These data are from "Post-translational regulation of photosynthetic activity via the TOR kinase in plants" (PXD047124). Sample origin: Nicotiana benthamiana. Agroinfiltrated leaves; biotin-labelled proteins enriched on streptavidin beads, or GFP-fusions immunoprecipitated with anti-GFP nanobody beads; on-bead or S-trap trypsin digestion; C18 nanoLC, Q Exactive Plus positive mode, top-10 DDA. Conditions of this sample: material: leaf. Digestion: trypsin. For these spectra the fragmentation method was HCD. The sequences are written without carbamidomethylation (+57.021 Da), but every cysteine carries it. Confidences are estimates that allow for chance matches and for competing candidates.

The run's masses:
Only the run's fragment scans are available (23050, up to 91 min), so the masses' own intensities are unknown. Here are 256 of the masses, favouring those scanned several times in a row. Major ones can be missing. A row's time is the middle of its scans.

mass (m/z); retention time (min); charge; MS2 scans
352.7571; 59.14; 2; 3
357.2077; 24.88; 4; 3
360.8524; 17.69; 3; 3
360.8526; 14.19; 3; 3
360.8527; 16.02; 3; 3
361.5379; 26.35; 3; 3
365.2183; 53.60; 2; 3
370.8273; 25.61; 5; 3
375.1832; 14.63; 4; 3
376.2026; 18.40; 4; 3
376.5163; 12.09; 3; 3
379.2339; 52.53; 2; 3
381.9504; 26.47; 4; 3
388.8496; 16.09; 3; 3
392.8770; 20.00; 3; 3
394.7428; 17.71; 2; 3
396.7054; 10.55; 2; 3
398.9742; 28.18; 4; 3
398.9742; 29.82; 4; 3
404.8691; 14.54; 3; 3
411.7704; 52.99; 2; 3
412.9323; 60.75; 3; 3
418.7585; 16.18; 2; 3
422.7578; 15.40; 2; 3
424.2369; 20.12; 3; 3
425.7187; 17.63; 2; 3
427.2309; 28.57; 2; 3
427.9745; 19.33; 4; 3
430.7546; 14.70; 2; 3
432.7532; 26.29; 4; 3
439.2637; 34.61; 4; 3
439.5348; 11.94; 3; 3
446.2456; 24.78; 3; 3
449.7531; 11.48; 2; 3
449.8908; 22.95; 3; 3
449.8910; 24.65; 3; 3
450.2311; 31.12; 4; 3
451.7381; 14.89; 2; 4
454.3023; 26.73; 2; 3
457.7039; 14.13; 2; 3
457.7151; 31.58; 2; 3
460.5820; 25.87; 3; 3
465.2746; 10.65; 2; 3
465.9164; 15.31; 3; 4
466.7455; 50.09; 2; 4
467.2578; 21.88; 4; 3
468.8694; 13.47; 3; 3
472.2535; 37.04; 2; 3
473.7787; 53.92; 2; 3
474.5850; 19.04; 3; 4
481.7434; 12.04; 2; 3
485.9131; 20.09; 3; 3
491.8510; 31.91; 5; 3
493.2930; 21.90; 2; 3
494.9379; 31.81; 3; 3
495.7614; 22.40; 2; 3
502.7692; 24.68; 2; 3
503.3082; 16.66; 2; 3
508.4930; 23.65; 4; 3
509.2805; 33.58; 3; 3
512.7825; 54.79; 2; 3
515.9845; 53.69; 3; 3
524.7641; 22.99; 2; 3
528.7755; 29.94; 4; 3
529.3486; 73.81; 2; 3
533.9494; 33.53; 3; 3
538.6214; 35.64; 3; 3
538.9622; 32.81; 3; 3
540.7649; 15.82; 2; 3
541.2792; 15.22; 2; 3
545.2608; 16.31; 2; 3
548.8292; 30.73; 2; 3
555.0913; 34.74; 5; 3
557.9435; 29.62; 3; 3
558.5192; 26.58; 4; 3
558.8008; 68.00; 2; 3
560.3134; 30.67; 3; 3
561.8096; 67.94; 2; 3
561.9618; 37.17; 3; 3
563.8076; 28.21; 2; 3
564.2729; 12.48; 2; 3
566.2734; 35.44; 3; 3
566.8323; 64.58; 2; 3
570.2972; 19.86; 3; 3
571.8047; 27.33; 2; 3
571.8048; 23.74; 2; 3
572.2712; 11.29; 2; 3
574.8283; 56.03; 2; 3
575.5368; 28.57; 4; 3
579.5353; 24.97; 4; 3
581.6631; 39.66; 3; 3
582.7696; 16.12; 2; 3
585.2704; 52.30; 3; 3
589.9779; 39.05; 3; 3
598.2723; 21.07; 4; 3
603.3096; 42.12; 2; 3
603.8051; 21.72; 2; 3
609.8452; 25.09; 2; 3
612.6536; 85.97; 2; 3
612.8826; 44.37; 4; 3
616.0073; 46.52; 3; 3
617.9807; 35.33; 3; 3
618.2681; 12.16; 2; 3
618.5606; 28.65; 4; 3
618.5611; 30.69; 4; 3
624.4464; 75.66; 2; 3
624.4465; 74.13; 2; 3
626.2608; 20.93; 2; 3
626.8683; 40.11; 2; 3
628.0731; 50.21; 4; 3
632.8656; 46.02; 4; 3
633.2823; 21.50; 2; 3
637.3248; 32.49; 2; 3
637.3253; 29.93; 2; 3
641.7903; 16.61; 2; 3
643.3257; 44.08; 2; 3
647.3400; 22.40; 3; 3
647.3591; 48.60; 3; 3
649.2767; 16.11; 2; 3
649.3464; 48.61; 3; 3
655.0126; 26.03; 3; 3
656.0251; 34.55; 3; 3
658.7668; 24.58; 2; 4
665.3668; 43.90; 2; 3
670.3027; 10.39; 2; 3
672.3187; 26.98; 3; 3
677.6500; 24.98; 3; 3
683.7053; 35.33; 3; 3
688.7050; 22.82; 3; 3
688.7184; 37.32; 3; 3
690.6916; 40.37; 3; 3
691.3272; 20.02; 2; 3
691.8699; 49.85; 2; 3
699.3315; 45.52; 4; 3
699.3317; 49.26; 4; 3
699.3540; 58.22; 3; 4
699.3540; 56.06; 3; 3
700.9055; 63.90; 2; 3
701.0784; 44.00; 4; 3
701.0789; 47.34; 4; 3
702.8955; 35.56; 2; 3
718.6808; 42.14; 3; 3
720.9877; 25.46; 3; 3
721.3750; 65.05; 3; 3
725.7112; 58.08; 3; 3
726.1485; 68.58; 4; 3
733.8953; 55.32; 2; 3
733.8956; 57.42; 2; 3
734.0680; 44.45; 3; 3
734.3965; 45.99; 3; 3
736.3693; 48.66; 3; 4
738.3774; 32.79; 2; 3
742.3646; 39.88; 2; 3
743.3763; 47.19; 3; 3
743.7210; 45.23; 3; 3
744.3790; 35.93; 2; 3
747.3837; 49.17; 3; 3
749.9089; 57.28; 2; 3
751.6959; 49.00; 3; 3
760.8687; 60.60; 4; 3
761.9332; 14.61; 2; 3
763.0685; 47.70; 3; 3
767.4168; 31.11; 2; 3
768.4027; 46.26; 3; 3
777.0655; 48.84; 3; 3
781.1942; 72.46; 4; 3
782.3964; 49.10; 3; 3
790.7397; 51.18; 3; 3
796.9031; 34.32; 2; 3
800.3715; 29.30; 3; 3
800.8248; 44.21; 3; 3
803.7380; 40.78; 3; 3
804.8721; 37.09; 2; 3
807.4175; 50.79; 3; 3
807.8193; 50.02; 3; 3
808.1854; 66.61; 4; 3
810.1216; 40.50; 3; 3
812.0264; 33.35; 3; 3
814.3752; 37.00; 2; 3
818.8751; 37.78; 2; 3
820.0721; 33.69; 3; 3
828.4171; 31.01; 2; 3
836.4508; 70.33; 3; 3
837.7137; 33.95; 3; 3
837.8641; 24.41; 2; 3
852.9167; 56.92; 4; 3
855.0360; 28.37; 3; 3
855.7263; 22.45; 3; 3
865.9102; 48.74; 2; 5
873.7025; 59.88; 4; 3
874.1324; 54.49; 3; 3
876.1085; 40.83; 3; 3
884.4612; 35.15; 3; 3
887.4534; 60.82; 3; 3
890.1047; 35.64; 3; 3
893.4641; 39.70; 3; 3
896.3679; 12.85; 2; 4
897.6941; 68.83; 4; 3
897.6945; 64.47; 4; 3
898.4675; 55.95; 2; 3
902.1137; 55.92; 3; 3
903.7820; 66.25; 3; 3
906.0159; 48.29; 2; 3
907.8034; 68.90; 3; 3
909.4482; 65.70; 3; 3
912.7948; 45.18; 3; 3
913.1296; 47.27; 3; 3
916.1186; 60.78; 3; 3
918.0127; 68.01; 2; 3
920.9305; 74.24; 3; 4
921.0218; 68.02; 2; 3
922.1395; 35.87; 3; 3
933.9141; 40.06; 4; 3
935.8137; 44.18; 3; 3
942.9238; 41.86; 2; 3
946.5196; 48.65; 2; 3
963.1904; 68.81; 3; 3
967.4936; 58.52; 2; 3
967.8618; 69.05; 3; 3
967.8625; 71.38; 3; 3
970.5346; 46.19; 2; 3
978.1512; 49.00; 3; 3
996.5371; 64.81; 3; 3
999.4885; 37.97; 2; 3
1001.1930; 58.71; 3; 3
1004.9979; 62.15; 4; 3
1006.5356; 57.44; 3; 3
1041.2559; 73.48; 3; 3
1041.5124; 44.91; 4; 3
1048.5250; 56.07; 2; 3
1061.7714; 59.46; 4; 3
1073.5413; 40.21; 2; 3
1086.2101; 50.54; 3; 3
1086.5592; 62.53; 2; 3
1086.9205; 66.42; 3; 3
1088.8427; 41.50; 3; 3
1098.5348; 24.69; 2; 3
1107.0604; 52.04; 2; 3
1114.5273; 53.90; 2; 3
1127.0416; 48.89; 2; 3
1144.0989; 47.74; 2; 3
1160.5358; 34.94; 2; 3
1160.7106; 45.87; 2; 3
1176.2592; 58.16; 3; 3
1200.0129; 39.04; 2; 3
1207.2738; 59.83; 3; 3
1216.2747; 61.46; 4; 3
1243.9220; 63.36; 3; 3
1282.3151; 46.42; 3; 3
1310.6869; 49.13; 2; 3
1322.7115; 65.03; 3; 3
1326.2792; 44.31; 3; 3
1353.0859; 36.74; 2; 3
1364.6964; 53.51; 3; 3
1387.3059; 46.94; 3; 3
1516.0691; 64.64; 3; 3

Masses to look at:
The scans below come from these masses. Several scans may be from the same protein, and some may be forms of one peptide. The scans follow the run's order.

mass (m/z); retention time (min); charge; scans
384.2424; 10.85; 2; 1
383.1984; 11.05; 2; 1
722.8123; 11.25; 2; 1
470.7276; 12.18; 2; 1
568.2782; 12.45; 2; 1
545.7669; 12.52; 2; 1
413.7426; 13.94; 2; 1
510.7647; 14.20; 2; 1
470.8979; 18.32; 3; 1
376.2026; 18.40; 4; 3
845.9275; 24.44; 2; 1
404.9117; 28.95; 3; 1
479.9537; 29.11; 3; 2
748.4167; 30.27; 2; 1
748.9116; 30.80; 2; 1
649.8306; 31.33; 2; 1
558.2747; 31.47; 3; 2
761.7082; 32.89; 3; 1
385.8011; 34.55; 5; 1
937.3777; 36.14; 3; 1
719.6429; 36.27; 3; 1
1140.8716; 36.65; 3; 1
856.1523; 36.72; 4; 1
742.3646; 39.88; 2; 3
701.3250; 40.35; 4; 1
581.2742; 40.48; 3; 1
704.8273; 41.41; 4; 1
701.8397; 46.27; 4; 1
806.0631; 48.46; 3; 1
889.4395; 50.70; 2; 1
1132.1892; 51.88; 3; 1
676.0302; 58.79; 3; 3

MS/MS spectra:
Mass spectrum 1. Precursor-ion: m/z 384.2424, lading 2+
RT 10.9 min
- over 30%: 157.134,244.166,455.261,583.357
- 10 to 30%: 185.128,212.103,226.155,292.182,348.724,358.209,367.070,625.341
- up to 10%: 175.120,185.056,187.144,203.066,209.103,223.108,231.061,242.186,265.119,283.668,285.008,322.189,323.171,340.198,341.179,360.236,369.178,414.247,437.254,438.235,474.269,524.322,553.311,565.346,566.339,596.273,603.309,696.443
What each peak is: {"244.166": "y2", "358.209": "y3", "455.261": "y4", "583.357": "y5", "292.182": "y5^2+", "696.443": "y6", "348.724": "y6^2+", "185.128": "b2", "524.322": "b5", "226.155": "y2-H2O", "340.198": "y3-H2O", "341.179": "y3-NH3", "437.254": "y4-H2O", "438.235": "y4-NH3", "283.668": "y5-NH3^2+", "157.134": "a2", "212.103": "int. PN", "242.186": "int. LK"}
First choice: ALKPNPK [near certain]
From: Catalase (cat1, L0SS91, Nicotiana tabacum)

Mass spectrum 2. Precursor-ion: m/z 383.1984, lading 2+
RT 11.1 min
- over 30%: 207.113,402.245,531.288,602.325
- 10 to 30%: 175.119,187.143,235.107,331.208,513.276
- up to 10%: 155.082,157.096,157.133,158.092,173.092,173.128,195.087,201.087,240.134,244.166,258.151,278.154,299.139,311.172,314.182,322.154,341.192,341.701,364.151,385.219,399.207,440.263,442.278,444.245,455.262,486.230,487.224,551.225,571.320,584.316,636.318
What each peak is: {"175.119": "y1", "331.208": "y3", "402.245": "y4", "531.288": "y5", "602.325": "y6", "235.107": "b2", "364.151": "b3", "158.092": "y1-NH3", "314.182": "y3-NH3", "385.219": "y4-NH3", "513.276": "y5-H2O", "584.316": "y6-H2O", "207.113": "a2", "157.096": "int. GV", "173.092": "int. AE-CO", "201.087": "int. AE"}
First choice: YAEAGVR [near certain]
From: Heterogeneous nuclear ribonucleoprotein R-like isoform X2 (LOC104213308, A0A1U7V7Z0, Nicotiana sylvestris)

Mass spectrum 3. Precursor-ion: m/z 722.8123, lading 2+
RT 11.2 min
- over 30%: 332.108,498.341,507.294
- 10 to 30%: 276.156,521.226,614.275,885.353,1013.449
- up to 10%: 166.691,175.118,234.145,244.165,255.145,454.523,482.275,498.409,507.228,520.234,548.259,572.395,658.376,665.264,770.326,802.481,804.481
What each peak is: {"276.156": "y2", "770.326": "y6", "885.353": "y7", "1013.449": "y8", "507.228": "y8^2+", "614.275": "y10^2+", "332.108": "b3"}
First choice: TDDVKDSDEYEK selected as M+1 [near certain]
From: Heterogeneous nuclear ribonucleoprotein R-like isoform X2 (LOC104213308, A0A1U7V7Z0, Nicotiana sylvestris)

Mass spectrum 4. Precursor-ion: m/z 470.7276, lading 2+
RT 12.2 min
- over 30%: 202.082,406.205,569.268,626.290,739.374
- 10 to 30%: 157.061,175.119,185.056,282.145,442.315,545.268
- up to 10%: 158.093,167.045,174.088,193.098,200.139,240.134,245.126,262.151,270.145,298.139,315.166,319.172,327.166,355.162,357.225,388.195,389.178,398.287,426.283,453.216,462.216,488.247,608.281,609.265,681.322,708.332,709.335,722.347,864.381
What each peak is: {"175.119": "y1", "262.151": "y2", "319.172": "y3", "406.205": "y4", "569.268": "y5", "626.290": "y6", "739.374": "y7", "202.082": "b2", "315.166": "b3", "158.093": "y1-NH3", "245.126": "y2-NH3", "388.195": "y4-H2O", "389.178": "y4-NH3", "608.281": "y6-H2O", "609.265": "y6-NH3", "722.347": "y7-NH3", "185.056": "b2-NH3", "298.139": "b3-NH3", "355.162": "b4-NH3", "174.088": "a2", "462.216": "prec-NH3^2+"}
First choice: SNLGYSGSR [near certain]
From: Heterogeneous nuclear ribonucleoprotein R-like isoform X2 (LOC104213308, A0A1U7V7Z0, Nicotiana sylvestris)

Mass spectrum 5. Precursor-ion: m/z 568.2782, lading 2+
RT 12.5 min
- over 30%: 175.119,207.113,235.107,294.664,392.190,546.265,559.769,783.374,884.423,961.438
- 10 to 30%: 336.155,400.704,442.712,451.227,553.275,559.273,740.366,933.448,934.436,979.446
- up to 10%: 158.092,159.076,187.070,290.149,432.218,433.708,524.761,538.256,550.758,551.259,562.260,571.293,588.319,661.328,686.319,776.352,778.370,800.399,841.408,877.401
What each peak is: {"175.119": "y1", "432.218": "y3", "588.319": "y4", "294.664": "y4^2+", "800.399": "y6", "400.704": "y6^2+", "451.227": "y7^2+", "524.761": "y8^2+", "235.107": "b2", "336.155": "b3", "961.438": "b8", "158.092": "y1-NH3", "571.293": "y4-NH3", "783.374": "y6-NH3", "392.190": "y6-NH3^2+", "884.423": "y7-NH3", "442.712": "y7-NH3^2+", "686.319": "b6-H2O", "207.113": "a2", "559.273": "prec-H2O^2+", "559.769": "prec-NH3^2+"}
First choice: SFTPDRQER [near certain]
From: Catalase (cat1, L0SS91, Nicotiana tabacum)

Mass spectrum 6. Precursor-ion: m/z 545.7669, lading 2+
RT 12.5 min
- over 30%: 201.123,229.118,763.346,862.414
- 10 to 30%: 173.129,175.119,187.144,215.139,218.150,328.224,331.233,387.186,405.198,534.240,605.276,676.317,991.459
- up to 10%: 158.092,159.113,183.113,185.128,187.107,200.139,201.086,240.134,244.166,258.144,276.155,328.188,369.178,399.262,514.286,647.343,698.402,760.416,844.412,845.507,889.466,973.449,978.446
What each peak is: {"276.155": "y2", "405.198": "y3", "534.240": "y4", "605.276": "y5", "676.317": "y6", "763.346": "y7", "862.414": "y8", "991.459": "y9", "229.118": "b2", "328.188": "b3", "258.144": "y2-H2O", "387.186": "y3-H2O", "844.412": "y8-H2O", "973.449": "y9-H2O", "201.123": "a2", "159.113": "int. VS-CO", "187.107": "int. VS", "201.086": "int. AE"}
First choice: VEVSAAEEEK [near certain]
From: Heterogeneous nuclear ribonucleoprotein R-like isoform X2 (LOC104213308, A0A1U7V7Z0, Nicotiana sylvestris)

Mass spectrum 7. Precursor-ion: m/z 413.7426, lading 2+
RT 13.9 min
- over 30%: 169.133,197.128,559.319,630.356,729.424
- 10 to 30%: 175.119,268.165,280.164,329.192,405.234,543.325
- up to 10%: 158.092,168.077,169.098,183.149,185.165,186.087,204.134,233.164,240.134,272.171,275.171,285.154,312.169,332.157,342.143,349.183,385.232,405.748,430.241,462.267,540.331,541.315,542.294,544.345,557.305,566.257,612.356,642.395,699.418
What each peak is: {"175.119": "y1", "349.183": "y3", "462.267": "y4", "559.319": "y5", "280.164": "y5^2+", "630.356": "y6", "729.424": "y7", "197.128": "b2", "268.165": "b3", "158.092": "y1-NH3", "332.157": "y3-NH3", "542.294": "y5-NH3", "169.133": "a2", "405.234": "prec-NH3^2+", "169.098": "int. AP"}
First choice: PVAPLSSR [near certain]
From: Heterogeneous nuclear ribonucleoprotein R-like isoform X2 (LOC104213308, A0A1U7V7Z0, Nicotiana sylvestris)

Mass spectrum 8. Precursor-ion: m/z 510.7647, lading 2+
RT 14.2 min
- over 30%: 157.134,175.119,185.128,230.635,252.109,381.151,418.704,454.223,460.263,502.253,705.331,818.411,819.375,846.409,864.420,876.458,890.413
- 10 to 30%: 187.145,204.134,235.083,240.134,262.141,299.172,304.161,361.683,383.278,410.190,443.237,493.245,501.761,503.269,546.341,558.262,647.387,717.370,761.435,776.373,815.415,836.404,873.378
What each peak is: {"175.119": "y1", "304.161": "y2", "460.263": "y3", "361.683": "y5^2+", "836.404": "y6", "418.704": "y6^2+", "454.223": "y7^2+", "185.128": "b2", "299.172": "b3", "717.370": "b6", "846.409": "b7", "443.237": "y3-NH3", "558.262": "y4-NH3", "705.331": "y5-NH3", "819.375": "y6-NH3", "410.190": "y6-NH3^2+", "890.413": "y7-NH3", "157.134": "a2", "818.411": "a7", "501.761": "prec-H2O^2+", "502.253": "prec-NH3^2+"}
First choice: LANFDRER [near certain]
From: Catalase (cat1, L0SS91, Nicotiana tabacum)

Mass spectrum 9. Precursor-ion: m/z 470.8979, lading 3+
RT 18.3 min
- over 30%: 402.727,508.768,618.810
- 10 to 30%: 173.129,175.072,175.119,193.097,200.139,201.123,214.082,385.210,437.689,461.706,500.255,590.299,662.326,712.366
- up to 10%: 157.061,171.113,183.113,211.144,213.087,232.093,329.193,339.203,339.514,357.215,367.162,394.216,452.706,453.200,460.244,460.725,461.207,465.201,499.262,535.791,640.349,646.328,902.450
What each peak is: {"175.119": "y1", "329.193": "y6^2+", "402.727": "y7^2+", "460.244": "y8^2+", "508.768": "y9^2+", "590.299": "y10^2+", "618.810": "y11^2+", "662.326": "y12^2+", "175.072": "b2", "232.093": "b3", "640.349": "y6-NH3", "394.216": "y7-NH3^2+", "902.450": "y8-NH3", "500.255": "y9-NH3^2+", "157.061": "b2-H2O", "214.082": "b3-H2O", "213.087": "int. PD"}
First choice: SSGYPDFPRGTAR [near certain]
From: Heterogeneous nuclear ribonucleoprotein R-like isoform X2 (LOC104213308, A0A1U7V7Z0, Nicotiana sylvestris)

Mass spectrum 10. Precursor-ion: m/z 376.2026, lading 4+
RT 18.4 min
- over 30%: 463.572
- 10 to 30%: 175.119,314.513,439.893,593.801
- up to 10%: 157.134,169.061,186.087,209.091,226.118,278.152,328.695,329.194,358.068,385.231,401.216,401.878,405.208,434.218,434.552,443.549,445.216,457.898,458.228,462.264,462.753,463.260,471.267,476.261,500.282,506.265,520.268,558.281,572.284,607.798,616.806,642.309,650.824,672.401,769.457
What each peak is: {"175.119": "y1", "401.216": "y3", "500.282": "y4", "328.695": "y5^2+", "471.267": "y7^2+", "314.513": "y7^3+", "401.878": "y9^3+", "439.893": "y10^3+", "463.572": "y11^3+", "462.264": "y7-H2O^2+", "462.753": "y7-NH3^2+", "520.268": "y8-NH3^2+", "593.801": "y9-NH3^2+", "650.824": "y10-NH3^2+", "157.134": "a2", "186.087": "int. AN"}
First choice: LANFDRERVPER [near certain]
From: Catalase (cat1, L0SS91, Nicotiana tabacum)

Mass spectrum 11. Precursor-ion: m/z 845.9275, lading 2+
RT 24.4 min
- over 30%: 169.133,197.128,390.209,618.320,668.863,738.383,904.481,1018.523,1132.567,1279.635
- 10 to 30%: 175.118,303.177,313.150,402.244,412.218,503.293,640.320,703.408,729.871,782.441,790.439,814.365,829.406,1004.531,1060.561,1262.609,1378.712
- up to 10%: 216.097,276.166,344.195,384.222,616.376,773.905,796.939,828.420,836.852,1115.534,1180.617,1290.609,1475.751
What each peak is: {"175.118": "y1", "303.177": "y3", "402.244": "y4", "503.293": "y5", "616.376": "y6", "703.408": "y7", "790.439": "y8", "904.481": "y9", "1018.523": "y10", "1132.567": "y11", "1279.635": "y12", "640.320": "y12^2+", "1378.712": "y13", "1475.751": "y14", "738.383": "y14^2+", "773.905": "y15^2+", "216.097": "b3", "313.150": "b4", "412.218": "b5", "1115.534": "y11-NH3", "1262.609": "y12-NH3", "729.871": "y14-NH3^2+", "384.222": "a5", "169.133": "int. PV-CO", "197.128": "int. PV", "344.195": "int. PVF"}
First choice: SGAPVFNNNSSLTVGAR [near certain]
From: Catalase (cat1, L0SS91, Nicotiana tabacum)

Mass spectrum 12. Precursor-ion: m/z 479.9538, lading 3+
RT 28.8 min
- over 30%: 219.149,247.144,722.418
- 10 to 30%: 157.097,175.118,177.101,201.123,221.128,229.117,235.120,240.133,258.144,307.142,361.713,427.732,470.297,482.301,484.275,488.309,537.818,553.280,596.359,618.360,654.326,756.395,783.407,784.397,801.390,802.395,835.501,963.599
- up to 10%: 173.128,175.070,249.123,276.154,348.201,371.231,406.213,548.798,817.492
What each peak is: {"276.154": "y2", "488.309": "y4", "722.418": "y6", "361.713": "y6^2+", "835.501": "y7", "963.599": "y8", "482.301": "y8^2+", "596.359": "y10^2+", "247.144": "b2", "258.144": "y2-H2O", "470.297": "y4-H2O", "817.492": "y7-H2O", "537.818": "y9-H2O^2+", "219.149": "a2", "201.123": "int. VE-CO", "229.117": "int. VE", "235.120": "int. PH", "348.201": "int. LPH"}
First choice: FVVEKLPHIVEK [near certain]
From: S-norcoclaurine synthase-like (LOC104218203, A0A1U7VX23, Nicotiana sylvestris)

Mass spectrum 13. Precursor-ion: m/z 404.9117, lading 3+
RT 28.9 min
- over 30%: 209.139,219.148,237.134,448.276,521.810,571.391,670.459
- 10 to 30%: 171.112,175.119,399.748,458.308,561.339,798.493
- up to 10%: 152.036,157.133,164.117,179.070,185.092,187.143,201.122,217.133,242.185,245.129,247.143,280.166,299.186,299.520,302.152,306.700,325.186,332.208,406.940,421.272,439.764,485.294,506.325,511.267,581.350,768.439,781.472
What each peak is: {"175.119": "y1", "798.493": "y7", "399.748": "y7^2+", "448.276": "y8^2+", "299.186": "y8^3+", "521.810": "y9^2+", "171.112": "b2", "581.350": "y5-NH3", "781.472": "y7-NH3", "439.764": "y8-NH3^2+", "299.520": "y8^3+ 13C"}
First choice: AVFPSIVARPR [very likely]
From: Actin-1-like (LOC104209951, A0A1U7V5N2, Nicotiana sylvestris)

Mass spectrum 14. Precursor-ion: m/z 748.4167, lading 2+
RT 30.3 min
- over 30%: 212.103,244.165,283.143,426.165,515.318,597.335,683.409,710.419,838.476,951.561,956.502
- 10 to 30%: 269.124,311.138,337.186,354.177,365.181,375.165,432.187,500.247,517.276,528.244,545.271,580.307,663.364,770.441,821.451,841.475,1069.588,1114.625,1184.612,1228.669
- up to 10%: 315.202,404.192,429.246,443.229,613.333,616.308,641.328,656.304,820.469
What each peak is: {"244.165": "y2", "315.202": "y3", "429.246": "y4", "597.335": "y6", "710.419": "y7", "838.476": "y8", "951.561": "y9", "1114.625": "y10", "1228.669": "y11", "663.364": "y12^2+", "545.271": "b5", "580.307": "y6-NH3", "821.451": "y8-NH3", "365.181": "b4-NH3", "528.244": "b5-NH3", "641.328": "b6-NH3", "517.276": "a5", "212.103": "int. PN", "269.124": "int. GPN", "354.177": "int. PANA", "375.165": "int. PNY", "432.187": "int. GPNY", "616.308": "int. PNYLQ"}
First choice: LGPNYLQLPANAPK [near certain]
From: Catalase (cat1, L0SS91, Nicotiana tabacum)

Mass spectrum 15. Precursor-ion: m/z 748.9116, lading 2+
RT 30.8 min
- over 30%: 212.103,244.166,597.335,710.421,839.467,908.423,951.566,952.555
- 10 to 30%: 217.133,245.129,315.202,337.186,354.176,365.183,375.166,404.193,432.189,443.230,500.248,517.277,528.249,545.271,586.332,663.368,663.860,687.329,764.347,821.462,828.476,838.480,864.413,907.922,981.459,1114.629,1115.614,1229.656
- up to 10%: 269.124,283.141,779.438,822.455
Compared with scan 14, this peptide measures about 0.99 Da heavier. Recurring here: scan 14's b5, y2, y3, y6 and y7. Shifted by that mass, divided by the ion's charge: that scan's y8 to 839.467, y9 to 952.555, y10 to 1115.614, y11 to 1229.656, y12^2+ to 663.860.
What each peak is: {"244.166": "y2", "315.202": "y3", "597.335": "y6", "710.421": "y7", "839.467": "y8", "952.555": "y9", "1115.614": "y10", "1229.656": "y11", "663.860": "y12^2+", "545.271": "b5", "365.183": "b4-NH3", "528.249": "b5-NH3", "517.277": "a5", "212.103": "int. PN", "269.124": "int. GPN", "283.141": "int. PAN", "354.176": "int. PANA", "375.166": "int. PNY", "432.189": "int. GPNY"}
First choice: LGPNYLQ(+0.98)LPANAPK [very likely] or LGPN(+0.98)YLQLPANAPK [long shot]
From: Catalase (cat1, L0SS91, Nicotiana tabacum)

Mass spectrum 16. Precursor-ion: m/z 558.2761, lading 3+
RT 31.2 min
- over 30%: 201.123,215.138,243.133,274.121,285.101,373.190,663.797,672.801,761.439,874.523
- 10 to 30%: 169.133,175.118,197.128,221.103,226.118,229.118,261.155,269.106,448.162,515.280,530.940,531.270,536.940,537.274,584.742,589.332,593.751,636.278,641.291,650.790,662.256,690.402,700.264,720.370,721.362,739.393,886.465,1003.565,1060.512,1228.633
What each peak is: {"261.155": "y2", "285.101": "b2", "700.264": "b7", "593.751": "b11^2+", "221.103": "b2-CH4SO", "636.278": "b7-CH4SO", "584.742": "b11-H2O^2+", "641.291": "b12-H2O^2+", "536.940": "prec-CH4SO^3+", "537.274": "prec-CH4SO^3+ 13C"}
First choice: HM(+15.99)DGSGVHTFTLINK [very likely]
From: Catalase (cat1, L0SS91, Nicotiana tabacum)

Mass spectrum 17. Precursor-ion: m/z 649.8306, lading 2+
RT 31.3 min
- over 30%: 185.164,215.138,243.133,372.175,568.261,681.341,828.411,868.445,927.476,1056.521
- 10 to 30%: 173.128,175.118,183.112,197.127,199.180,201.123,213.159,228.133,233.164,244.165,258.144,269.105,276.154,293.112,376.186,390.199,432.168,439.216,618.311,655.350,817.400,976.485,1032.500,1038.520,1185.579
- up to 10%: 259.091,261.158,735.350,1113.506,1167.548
What each peak is: {"276.154": "y2", "439.216": "y3", "568.261": "y4", "681.341": "y5", "828.411": "y6", "927.476": "y7", "1056.521": "y8", "243.133": "b2", "372.175": "b3", "618.311": "b5", "258.144": "y2-H2O", "1038.520": "y8-H2O", "1167.548": "y9-H2O", "215.138": "a2", "233.164": "int. FL-CO", "259.091": "int. EE", "261.158": "int. FL", "293.112": "int. EY", "376.186": "int. EVF", "390.199": "int. FLE"}
First choice: LEEVFLEYEK [near certain]
From: Farnesyl pyrophosphate synthase (LOC107806551, A0A1S4BBL2, Nicotiana tabacum)

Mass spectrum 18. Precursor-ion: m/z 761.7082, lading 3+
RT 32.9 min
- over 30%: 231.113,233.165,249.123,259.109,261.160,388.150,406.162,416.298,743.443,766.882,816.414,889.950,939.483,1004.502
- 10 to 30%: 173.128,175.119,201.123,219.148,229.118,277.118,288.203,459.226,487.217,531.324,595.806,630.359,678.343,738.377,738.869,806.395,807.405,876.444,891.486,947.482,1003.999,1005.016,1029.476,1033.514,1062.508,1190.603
What each peak is: {"416.298": "y3", "531.324": "y4", "876.444": "y7", "947.482": "y8", "1062.508": "y9", "1190.603": "y10", "595.806": "y10^2+", "738.377": "y13^2+", "766.882": "y14^2+", "816.414": "y15^2+", "889.950": "y16^2+", "939.483": "y17^2+", "1003.999": "y18^2+", "277.118": "b2", "406.162": "b3", "807.405": "y15-H2O^2+", "259.109": "b2-H2O", "388.150": "b3-H2O", "487.217": "b4-H2O", "249.123": "a2", "201.123": "int. EV-CO", "229.118": "int. EV", "1004.502": "y18^2+ 13C"}
First choice: EFEVFVGGLDKDATEDDLRK [near certain]
From: Heterogeneous nuclear ribonucleoprotein R-like isoform X2 (LOC104213308, A0A1U7V7Z0, Nicotiana sylvestris)

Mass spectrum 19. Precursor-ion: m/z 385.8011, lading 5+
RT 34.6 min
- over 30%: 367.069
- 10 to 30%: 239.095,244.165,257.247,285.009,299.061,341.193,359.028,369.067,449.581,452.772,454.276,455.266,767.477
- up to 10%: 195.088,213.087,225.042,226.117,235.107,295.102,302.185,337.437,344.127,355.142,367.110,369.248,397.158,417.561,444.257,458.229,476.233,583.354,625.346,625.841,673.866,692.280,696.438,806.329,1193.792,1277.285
Against scan 1, this peptide measures about 1157.50 Da heavier. The peaks in common include scan 1's y2, y4, y5 and y6.
What each peak is: {"244.165": "y2", "455.266": "y4", "583.354": "y5", "696.438": "y6", "767.477": "y7", "452.772": "y8^2+", "302.185": "y8^3+", "625.346": "y11^2+", "673.866": "y12^2+", "449.581": "y12^3+", "444.257": "y8-NH3^2+", "344.127": "int. PDM"}
First choice: DGMKFPDMVHALKPNPK [near certain]
From: Catalase (cat1, L0SS91, Nicotiana tabacum)

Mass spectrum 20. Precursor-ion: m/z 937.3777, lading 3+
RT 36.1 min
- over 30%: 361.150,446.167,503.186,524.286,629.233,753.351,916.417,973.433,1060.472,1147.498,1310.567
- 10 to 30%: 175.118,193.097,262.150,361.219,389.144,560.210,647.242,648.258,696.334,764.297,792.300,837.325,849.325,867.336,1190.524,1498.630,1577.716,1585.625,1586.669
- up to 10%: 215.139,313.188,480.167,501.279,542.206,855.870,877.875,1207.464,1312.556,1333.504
What each peak is: {"175.118": "y1", "262.150": "y2", "361.219": "y3", "524.286": "y4", "696.334": "y6", "753.351": "y7", "916.417": "y8", "973.433": "y9", "1060.472": "y10", "1147.498": "y11", "1310.567": "y12", "1498.630": "y14", "389.144": "b4", "446.167": "b5", "503.186": "b6", "560.210": "b7", "647.242": "b8", "867.336": "b10", "1312.556": "y27-H2O^2+", "542.206": "b7-H2O", "629.233": "b8-H2O", "792.300": "b9-H2O", "849.325": "b10-H2O", "1207.464": "b14-H2O", "361.150": "a4"}
First choice: (-17.03)-QGGYGGGSYGGSDVSGMYSSGYGGDYVSR [near certain]
From: a variant or close relative of Heterogeneous nuclear ribonucleoprotein R-like isoform X2 (LOC104213308, A0A1U7V7Z0, Nicotiana sylvestris)

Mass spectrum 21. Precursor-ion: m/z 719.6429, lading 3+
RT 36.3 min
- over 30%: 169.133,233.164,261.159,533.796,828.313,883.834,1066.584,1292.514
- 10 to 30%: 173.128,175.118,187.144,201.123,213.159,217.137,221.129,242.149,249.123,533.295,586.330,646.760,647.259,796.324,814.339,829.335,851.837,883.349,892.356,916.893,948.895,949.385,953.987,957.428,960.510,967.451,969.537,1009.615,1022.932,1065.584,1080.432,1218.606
What each peak is: {"814.339": "y6", "1080.432": "y8", "1292.514": "y10", "646.760": "y10^2+", "828.313": "y13^2+", "892.356": "y14^2+", "948.895": "y15^2+", "261.159": "b2", "796.324": "y6-H2O", "883.349": "y14-H2O^2+", "883.834": "y14-NH3^2+", "916.893": "y15-CH4SO^2+", "586.330": "b5-NH3", "233.164": "a2", "242.149": "int. IQ", "647.259": "y10^2+ 13C"}
First choice: LFIQTM(+15.99)DPDHEDRFDFD [very likely]
From: Catalase (cat1, L0SS91, Nicotiana tabacum)

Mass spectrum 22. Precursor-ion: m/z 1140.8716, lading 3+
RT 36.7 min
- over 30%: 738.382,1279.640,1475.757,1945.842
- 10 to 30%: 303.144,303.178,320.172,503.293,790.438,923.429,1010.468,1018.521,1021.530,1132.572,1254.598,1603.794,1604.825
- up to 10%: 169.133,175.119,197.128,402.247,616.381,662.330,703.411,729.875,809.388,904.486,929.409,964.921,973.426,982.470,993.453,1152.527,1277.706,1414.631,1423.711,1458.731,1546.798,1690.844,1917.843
Compared with scan 11, this peptide measures about 1729.75 Da heavier. Recurring here: that scan's y7, y8, y9, y10, y11, y12, y14 and y14^2+. Shifted by that mass: scan 11's b3 to 1945.842 (b18 here).
What each peak is: {"175.119": "y1", "303.178": "y3", "402.247": "y4", "503.293": "y5", "616.381": "y6", "703.411": "y7", "790.438": "y8", "904.486": "y9", "1018.521": "y10", "1132.572": "y11", "1279.640": "y12", "1475.757": "y14", "738.382": "y14^2+", "1546.798": "y15", "1690.844": "y17", "320.172": "b2", "662.330": "b6", "809.388": "b7", "923.429": "b8", "1010.468": "b9", "1254.598": "b11", "1414.631": "b12", "1945.842": "b18", "973.426": "b18^2+", "1458.731": "y14-NH3", "729.875": "y14-NH3^2+", "303.144": "b2-NH3", "993.453": "b9-NH3", "929.409": "b17-NH3^2+", "964.921": "b18-NH3^2+", "982.470": "a9", "1917.843": "a18", "169.133": "int. PV-CO", "197.128": "int. PV"}
First choice: YRPSSAFNSPFCTTNSGAPVFNNNSSLTVGAR [near certain]
From: Catalase (cat1, L0SS91, Nicotiana tabacum)

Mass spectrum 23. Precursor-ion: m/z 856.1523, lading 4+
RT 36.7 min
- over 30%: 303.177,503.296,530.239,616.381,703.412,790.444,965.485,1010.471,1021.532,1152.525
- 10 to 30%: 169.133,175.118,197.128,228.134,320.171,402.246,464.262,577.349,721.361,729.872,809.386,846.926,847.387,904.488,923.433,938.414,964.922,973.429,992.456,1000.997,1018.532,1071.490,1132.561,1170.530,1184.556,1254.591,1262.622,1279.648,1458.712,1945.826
What each peak is: {"175.118": "y1", "303.177": "y3", "402.246": "y4", "503.296": "y5", "616.381": "y6", "703.412": "y7", "790.444": "y8", "904.488": "y9", "1018.532": "y10", "1132.561": "y11", "1279.648": "y12", "320.171": "b2", "809.386": "b7", "923.433": "b8", "1010.471": "b9", "1254.591": "b11", "1945.826": "b18", "973.429": "b18^2+", "1071.490": "b20^2+", "1262.622": "y12-NH3", "1458.712": "y14-NH3", "729.872": "y14-NH3^2+", "992.456": "b9-H2O", "964.922": "b18-NH3^2+", "169.133": "int. PV-CO", "197.128": "int. PV", "228.134": "int. VGA"}
First choice: YRPSSAFNSPFCTTNSGAPVFNNNSSLTVGAR selected as M+1 [likely] or YRPSSAFNSPFCTTN(+0.98)SGAPVFNNNSSLTVGAR [long shot]
From: Catalase (cat1, L0SS91, Nicotiana tabacum)

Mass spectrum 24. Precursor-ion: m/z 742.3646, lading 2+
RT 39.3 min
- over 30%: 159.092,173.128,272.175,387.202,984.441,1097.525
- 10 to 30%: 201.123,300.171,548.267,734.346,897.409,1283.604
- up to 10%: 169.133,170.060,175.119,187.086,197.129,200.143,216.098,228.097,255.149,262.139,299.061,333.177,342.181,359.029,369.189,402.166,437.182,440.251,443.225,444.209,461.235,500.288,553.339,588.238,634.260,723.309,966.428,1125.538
What each peak is: {"262.139": "y2", "333.177": "y3", "461.235": "y4", "548.267": "y5", "734.346": "y6", "897.409": "y7", "984.441": "y8", "1097.525": "y9", "1283.604": "y10", "201.123": "b2", "387.202": "b3", "500.288": "b4", "443.225": "y4-H2O", "444.209": "y4-NH3", "966.428": "y8-H2O", "369.189": "b3-H2O", "173.128": "a2", "216.098": "int. SQ", "272.175": "int. IW-CO", "300.171": "int. IW", "437.182": "int. SYW", "159.092": "imm(W)"}
First choice: SIWISYWSQADK [near certain]
From: Catalase (cat1, L0SS91, Nicotiana tabacum)

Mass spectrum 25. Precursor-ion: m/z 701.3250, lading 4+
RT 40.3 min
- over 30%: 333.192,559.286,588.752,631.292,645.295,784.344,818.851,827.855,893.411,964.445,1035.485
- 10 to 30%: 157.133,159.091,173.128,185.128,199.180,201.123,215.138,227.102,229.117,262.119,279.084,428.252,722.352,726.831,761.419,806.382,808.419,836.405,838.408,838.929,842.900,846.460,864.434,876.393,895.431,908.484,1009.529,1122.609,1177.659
What each peak is: {"333.192": "y2", "559.286": "y4", "722.352": "y5", "836.405": "y6", "893.411": "y7", "964.445": "y8", "1035.485": "y9", "588.752": "b12^2+", "645.295": "b13^2+", "726.831": "b14^2+", "784.344": "b15^2+", "827.855": "b16^2+", "876.393": "y7-NH3", "818.851": "b16-H2O^2+", "157.133": "int. IA-CO", "173.128": "int. SI-CO", "185.128": "int. IA", "201.123": "int. SI", "227.102": "int. PE", "229.117": "int. DL", "159.091": "imm(W)"}
First choice: VGGAN(+0.98)HSHATQDLYDSIAAGNYPEWK [toss-up] or VGGANHSHATQ(+0.98)DLYDSIAAGNYPEWK [long shot]
From: a variant or close relative of Catalase (cat1, L0SS91, Nicotiana tabacum), if the peptide is right

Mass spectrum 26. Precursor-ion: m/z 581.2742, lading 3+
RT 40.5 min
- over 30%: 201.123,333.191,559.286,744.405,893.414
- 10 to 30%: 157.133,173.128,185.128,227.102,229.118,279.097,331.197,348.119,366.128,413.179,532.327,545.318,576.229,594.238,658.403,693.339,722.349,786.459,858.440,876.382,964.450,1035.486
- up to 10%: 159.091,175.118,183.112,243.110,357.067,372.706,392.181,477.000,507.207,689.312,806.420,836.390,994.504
What each peak is: {"333.191": "y2", "559.286": "y4", "722.349": "y5", "836.390": "y6", "893.414": "y7", "964.450": "y8", "1035.486": "y9", "229.118": "b2", "392.181": "b3", "507.207": "b4", "594.238": "b5", "876.382": "y7-NH3", "576.229": "b5-H2O", "689.312": "b6-H2O", "201.123": "a2", "227.102": "int. PE", "243.110": "int. AGN", "279.097": "int. YD", "348.119": "int. YDS-H2O", "366.128": "int. YDS", "413.179": "int. PEW", "159.091": "imm(W)"}
First choice: DLYDSIAAGNYPEWK [near certain]
From: Catalase (cat1, L0SS91, Nicotiana tabacum)
Apparently also in the isolation window: AIVSDFITSLSSSTPSK [z=3] - b2 185.128, y3 331.197, y7 693.339, y8 806.420, y10 994.504

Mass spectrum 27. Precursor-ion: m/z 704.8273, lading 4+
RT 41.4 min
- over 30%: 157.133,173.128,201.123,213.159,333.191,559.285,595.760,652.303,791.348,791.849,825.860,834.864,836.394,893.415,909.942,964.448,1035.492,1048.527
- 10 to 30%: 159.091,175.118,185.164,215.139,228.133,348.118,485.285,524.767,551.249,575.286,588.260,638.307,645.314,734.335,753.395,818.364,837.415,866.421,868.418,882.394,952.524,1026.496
Compared with scan 26, this peptide measures about 1074.48 Da heavier. Recurring here: that scan's y2, y4, y6, y7, y8 and y9.
What each peak is: {"333.191": "y2", "559.285": "y4", "836.394": "y6", "893.415": "y7", "964.448": "y8", "1035.492": "y9", "228.133": "b3", "551.249": "b6", "595.760": "b12^2+", "652.303": "b13^2+", "791.348": "b15^2+", "834.864": "b16^2+", "825.860": "b16-H2O^2+", "882.394": "b17-H2O^2+", "173.128": "int. SI-CO", "201.123": "int. SI", "159.091": "imm(W)", "791.849": "b15^2+ 13C"}
First choice: IGGAN(+0.98)HSHATQDLYDSIAAGNYPEWK [toss-up] or IGGANHSHATQ(+0.98)DLYDSIAAGNYPEWK [long shot]
From: Catalase (cat1, L0SS91, Nicotiana tabacum), if the peptide is right

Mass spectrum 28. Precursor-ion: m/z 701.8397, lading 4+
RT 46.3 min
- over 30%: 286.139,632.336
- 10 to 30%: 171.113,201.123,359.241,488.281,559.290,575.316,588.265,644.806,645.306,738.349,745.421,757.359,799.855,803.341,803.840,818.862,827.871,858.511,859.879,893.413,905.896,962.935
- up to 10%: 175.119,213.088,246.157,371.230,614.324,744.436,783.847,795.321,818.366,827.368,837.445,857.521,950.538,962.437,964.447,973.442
What each peak is: {"559.290": "y4", "893.413": "y7", "964.447": "y8", "757.359": "y13^2+", "818.366": "b16-H2O^2+", "818.862": "b16-NH3^2+"}
First choice: VGGANHSHATKDLYDSIAAGNYPEWK selected as M+3 [toss-up] or VGGAN(+0.98)HSHATKDLYDSIAAGNYPEWK selected as M+2 [long shot]
From: a variant or close relative of Catalase (cat1, L0SS91, Nicotiana tabacum), if the peptide is right

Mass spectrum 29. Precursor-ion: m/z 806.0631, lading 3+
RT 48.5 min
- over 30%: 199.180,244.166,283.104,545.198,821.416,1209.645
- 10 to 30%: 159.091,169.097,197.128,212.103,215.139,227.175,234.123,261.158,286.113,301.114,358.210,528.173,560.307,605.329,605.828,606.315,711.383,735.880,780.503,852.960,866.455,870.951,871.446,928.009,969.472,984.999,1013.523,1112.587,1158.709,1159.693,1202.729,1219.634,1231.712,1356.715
What each peak is: {"866.455": "y7", "1013.523": "y8", "1112.587": "y9", "1209.645": "y10", "605.329": "y10^2+", "1356.715": "y11", "735.880": "y12^2+", "821.416": "y14^2+", "870.951": "y15^2+", "984.999": "y17^2+", "301.114": "b3", "283.104": "b3-H2O", "545.198": "b5-H2O", "197.128": "int. PV", "261.158": "int. FI", "286.113": "int. GNN", "605.828": "y10^2+ 13C", "871.446": "y15^2+ 13C"}
First choice: EGNFDLVGNNFPVFFIRDGMK [near certain]
From: Catalase (cat1, L0SS91, Nicotiana tabacum)

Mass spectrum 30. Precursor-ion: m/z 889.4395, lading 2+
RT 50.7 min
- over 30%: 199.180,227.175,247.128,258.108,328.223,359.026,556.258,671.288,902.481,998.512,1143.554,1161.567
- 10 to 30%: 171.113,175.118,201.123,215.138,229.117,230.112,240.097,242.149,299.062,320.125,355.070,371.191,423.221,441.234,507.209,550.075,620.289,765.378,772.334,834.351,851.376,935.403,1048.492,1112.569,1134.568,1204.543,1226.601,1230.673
What each peak is: {"247.128": "y2", "227.175": "b2", "328.223": "b3", "1161.567": "b10", "229.117": "y2-H2O", "1143.554": "b10-H2O", "199.180": "a2", "371.191": "int. LQE", "441.234": "int. PTEI", "507.209": "int. IDDY", "556.258": "int. PTEID", "671.288": "int. PTEIDD"}
First choice: ILTPTEIDDYLQEVE [very likely]
From: Proteasome subunit alpha type (LOC104237064, A0A1U7XSG9, Nicotiana sylvestris)

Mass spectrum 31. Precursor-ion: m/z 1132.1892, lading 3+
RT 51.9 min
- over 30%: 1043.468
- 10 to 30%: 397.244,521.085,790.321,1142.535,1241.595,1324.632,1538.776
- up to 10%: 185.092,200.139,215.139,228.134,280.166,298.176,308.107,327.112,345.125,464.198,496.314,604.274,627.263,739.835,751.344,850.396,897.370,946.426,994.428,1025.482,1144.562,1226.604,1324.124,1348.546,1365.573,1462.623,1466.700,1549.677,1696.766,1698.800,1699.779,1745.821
What each peak is: {"464.198": "y4", "627.263": "y5", "790.321": "y6", "946.426": "y8", "1043.468": "y9", "1142.535": "y10", "1241.595": "y11", "1538.776": "y14", "1698.800": "y15", "228.134": "b2", "604.274": "b5", "751.344": "b6", "994.428": "b8", "1365.573": "b11", "1549.677": "b13", "1696.766": "b14", "1348.546": "b11-NH3", "200.139": "a2", "185.092": "int. PS", "280.166": "int. PSI-H2O", "298.176": "int. PSI", "308.107": "int. FC", "327.112": "int. CPS-H2O", "345.125": "int. CPS", "397.244": "int. PSIV", "496.314": "int. PSIVV"}
First choice: NIDNFFNENEQLAFCPSIVVPGVYYSDDK [near certain]
From: Catalase (cat1, L0SS91, Nicotiana tabacum)

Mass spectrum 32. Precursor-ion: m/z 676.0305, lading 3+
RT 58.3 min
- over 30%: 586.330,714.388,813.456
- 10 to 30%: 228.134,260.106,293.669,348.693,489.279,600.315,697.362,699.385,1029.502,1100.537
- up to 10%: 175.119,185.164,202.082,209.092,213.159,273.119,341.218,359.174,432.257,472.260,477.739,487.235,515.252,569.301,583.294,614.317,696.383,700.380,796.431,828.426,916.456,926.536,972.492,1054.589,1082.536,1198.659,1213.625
What each peak is: no ion series assigned
First choice: unknown

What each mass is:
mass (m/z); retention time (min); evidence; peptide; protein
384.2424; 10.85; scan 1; ALKPNPK; cat1
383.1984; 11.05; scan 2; YAEAGVR; Heterogeneous nuclear ribonucleoprotein R-like isoform X2 (A0A1U7V7Z0)
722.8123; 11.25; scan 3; TDDVKDSDEYEK selected as M+1; Heterogeneous nuclear ribonucleoprotein R-like isoform X2 (A0A1U7V7Z0)
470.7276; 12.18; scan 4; SNLGYSGSR; Heterogeneous nuclear ribonucleoprotein R-like isoform X2 (A0A1U7V7Z0)
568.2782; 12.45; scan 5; SFTPDRQER; cat1
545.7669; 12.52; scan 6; VEVSAAEEEK; Heterogeneous nuclear ribonucleoprotein R-like isoform X2 (A0A1U7V7Z0)
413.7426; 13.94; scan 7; PVAPLSSR; Heterogeneous nuclear ribonucleoprotein R-like isoform X2 (A0A1U7V7Z0)
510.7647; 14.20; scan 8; LANFDRER; cat1
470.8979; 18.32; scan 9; SSGYPDFPRGTAR; Heterogeneous nuclear ribonucleoprotein R-like isoform X2 (A0A1U7V7Z0)
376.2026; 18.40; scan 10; LANFDRERVPER; cat1
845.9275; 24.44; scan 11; SGAPVFNNNSSLTVGAR; cat1
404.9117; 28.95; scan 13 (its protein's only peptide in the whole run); AVFPSIVARPR; Actin-1-like (A0A1U7V5N2) (rests on one peptide)
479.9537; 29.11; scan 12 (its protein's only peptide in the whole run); FVVEKLPHIVEK; S-norcoclaurine synthase-like (A0A1U7VX23) (rests on one peptide)
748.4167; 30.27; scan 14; LGPNYLQLPANAPK; cat1
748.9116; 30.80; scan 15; LGPNYLQ(+0.98)LPANAPK (site uncertain); cat1
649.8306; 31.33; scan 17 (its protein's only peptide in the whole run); LEEVFLEYEK; Farnesyl pyrophosphate synthase (A0A1S4BBL2) (rests on one peptide)
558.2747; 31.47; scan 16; HM(+15.99)DGSGVHTFTLINK; cat1
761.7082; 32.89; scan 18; EFEVFVGGLDKDATEDDLRK; Heterogeneous nuclear ribonucleoprotein R-like isoform X2 (A0A1U7V7Z0)
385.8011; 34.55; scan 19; DGMKFPDMVHALKPNPK; cat1
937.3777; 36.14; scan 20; (-17.03)-QGGYGGGSYGGSDVSGMYSSGYGGDYVSR; a variant or close relative of Heterogeneous nuclear ribonucleoprotein R-like isoform X2 (A0A1U7V7Z0)
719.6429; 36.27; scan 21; LFIQTM(+15.99)DPDHEDRFDFD; cat1
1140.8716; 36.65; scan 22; YRPSSAFNSPFCTTNSGAPVFNNNSSLTVGAR; cat1
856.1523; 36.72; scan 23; YRPSSAFNSPFCTTNSGAPVFNNNSSLTVGAR selected as M+1 (uncertain); cat1
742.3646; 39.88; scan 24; SIWISYWSQADK; cat1
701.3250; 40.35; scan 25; VGGAN(+0.98)HSHATQDLYDSIAAGNYPEWK (uncertain); a variant or close relative of cat1, if the peptide is right
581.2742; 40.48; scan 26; DLYDSIAAGNYPEWK; cat1
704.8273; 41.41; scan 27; IGGAN(+0.98)HSHATQDLYDSIAAGNYPEWK (uncertain); cat1, if the peptide is right
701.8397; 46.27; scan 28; VGGANHSHATKDLYDSIAAGNYPEWK selected as M+3 (uncertain); a variant or close relative of cat1, if the peptide is right
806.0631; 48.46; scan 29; EGNFDLVGNNFPVFFIRDGMK; cat1
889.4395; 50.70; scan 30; ILTPTEIDDYLQEVE; Proteasome subunit alpha type (A0A1U7XSG9)
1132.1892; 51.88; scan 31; NIDNFFNENEQLAFCPSIVVPGVYYSDDK; cat1
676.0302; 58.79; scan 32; unknown; -

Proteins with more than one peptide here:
- Scans 1, 5, 8, 10, 11, 14, 15, 16, 19, 21, 22, 23, 24, 26, 29 and 31: 14 peptides of Catalase (cat1, L0SS91, Nicotiana tabacum). These scans cover residues 6-37, 51-62, 130-163, 201-215, 254-285, 311-339, 356-369, 437-445 and 465-476 of its 492 residues. Scans 25, 27 and 28 may belong here too.
- Scans 2, 3, 4, 6, 7, 9, 18 and 20: 8 peptides of Heterogeneous nuclear ribonucleoprotein R-like isoform X2 (LOC104213308, A0A1U7V7Z0, Nicotiana sylvestris) or of its close relatives.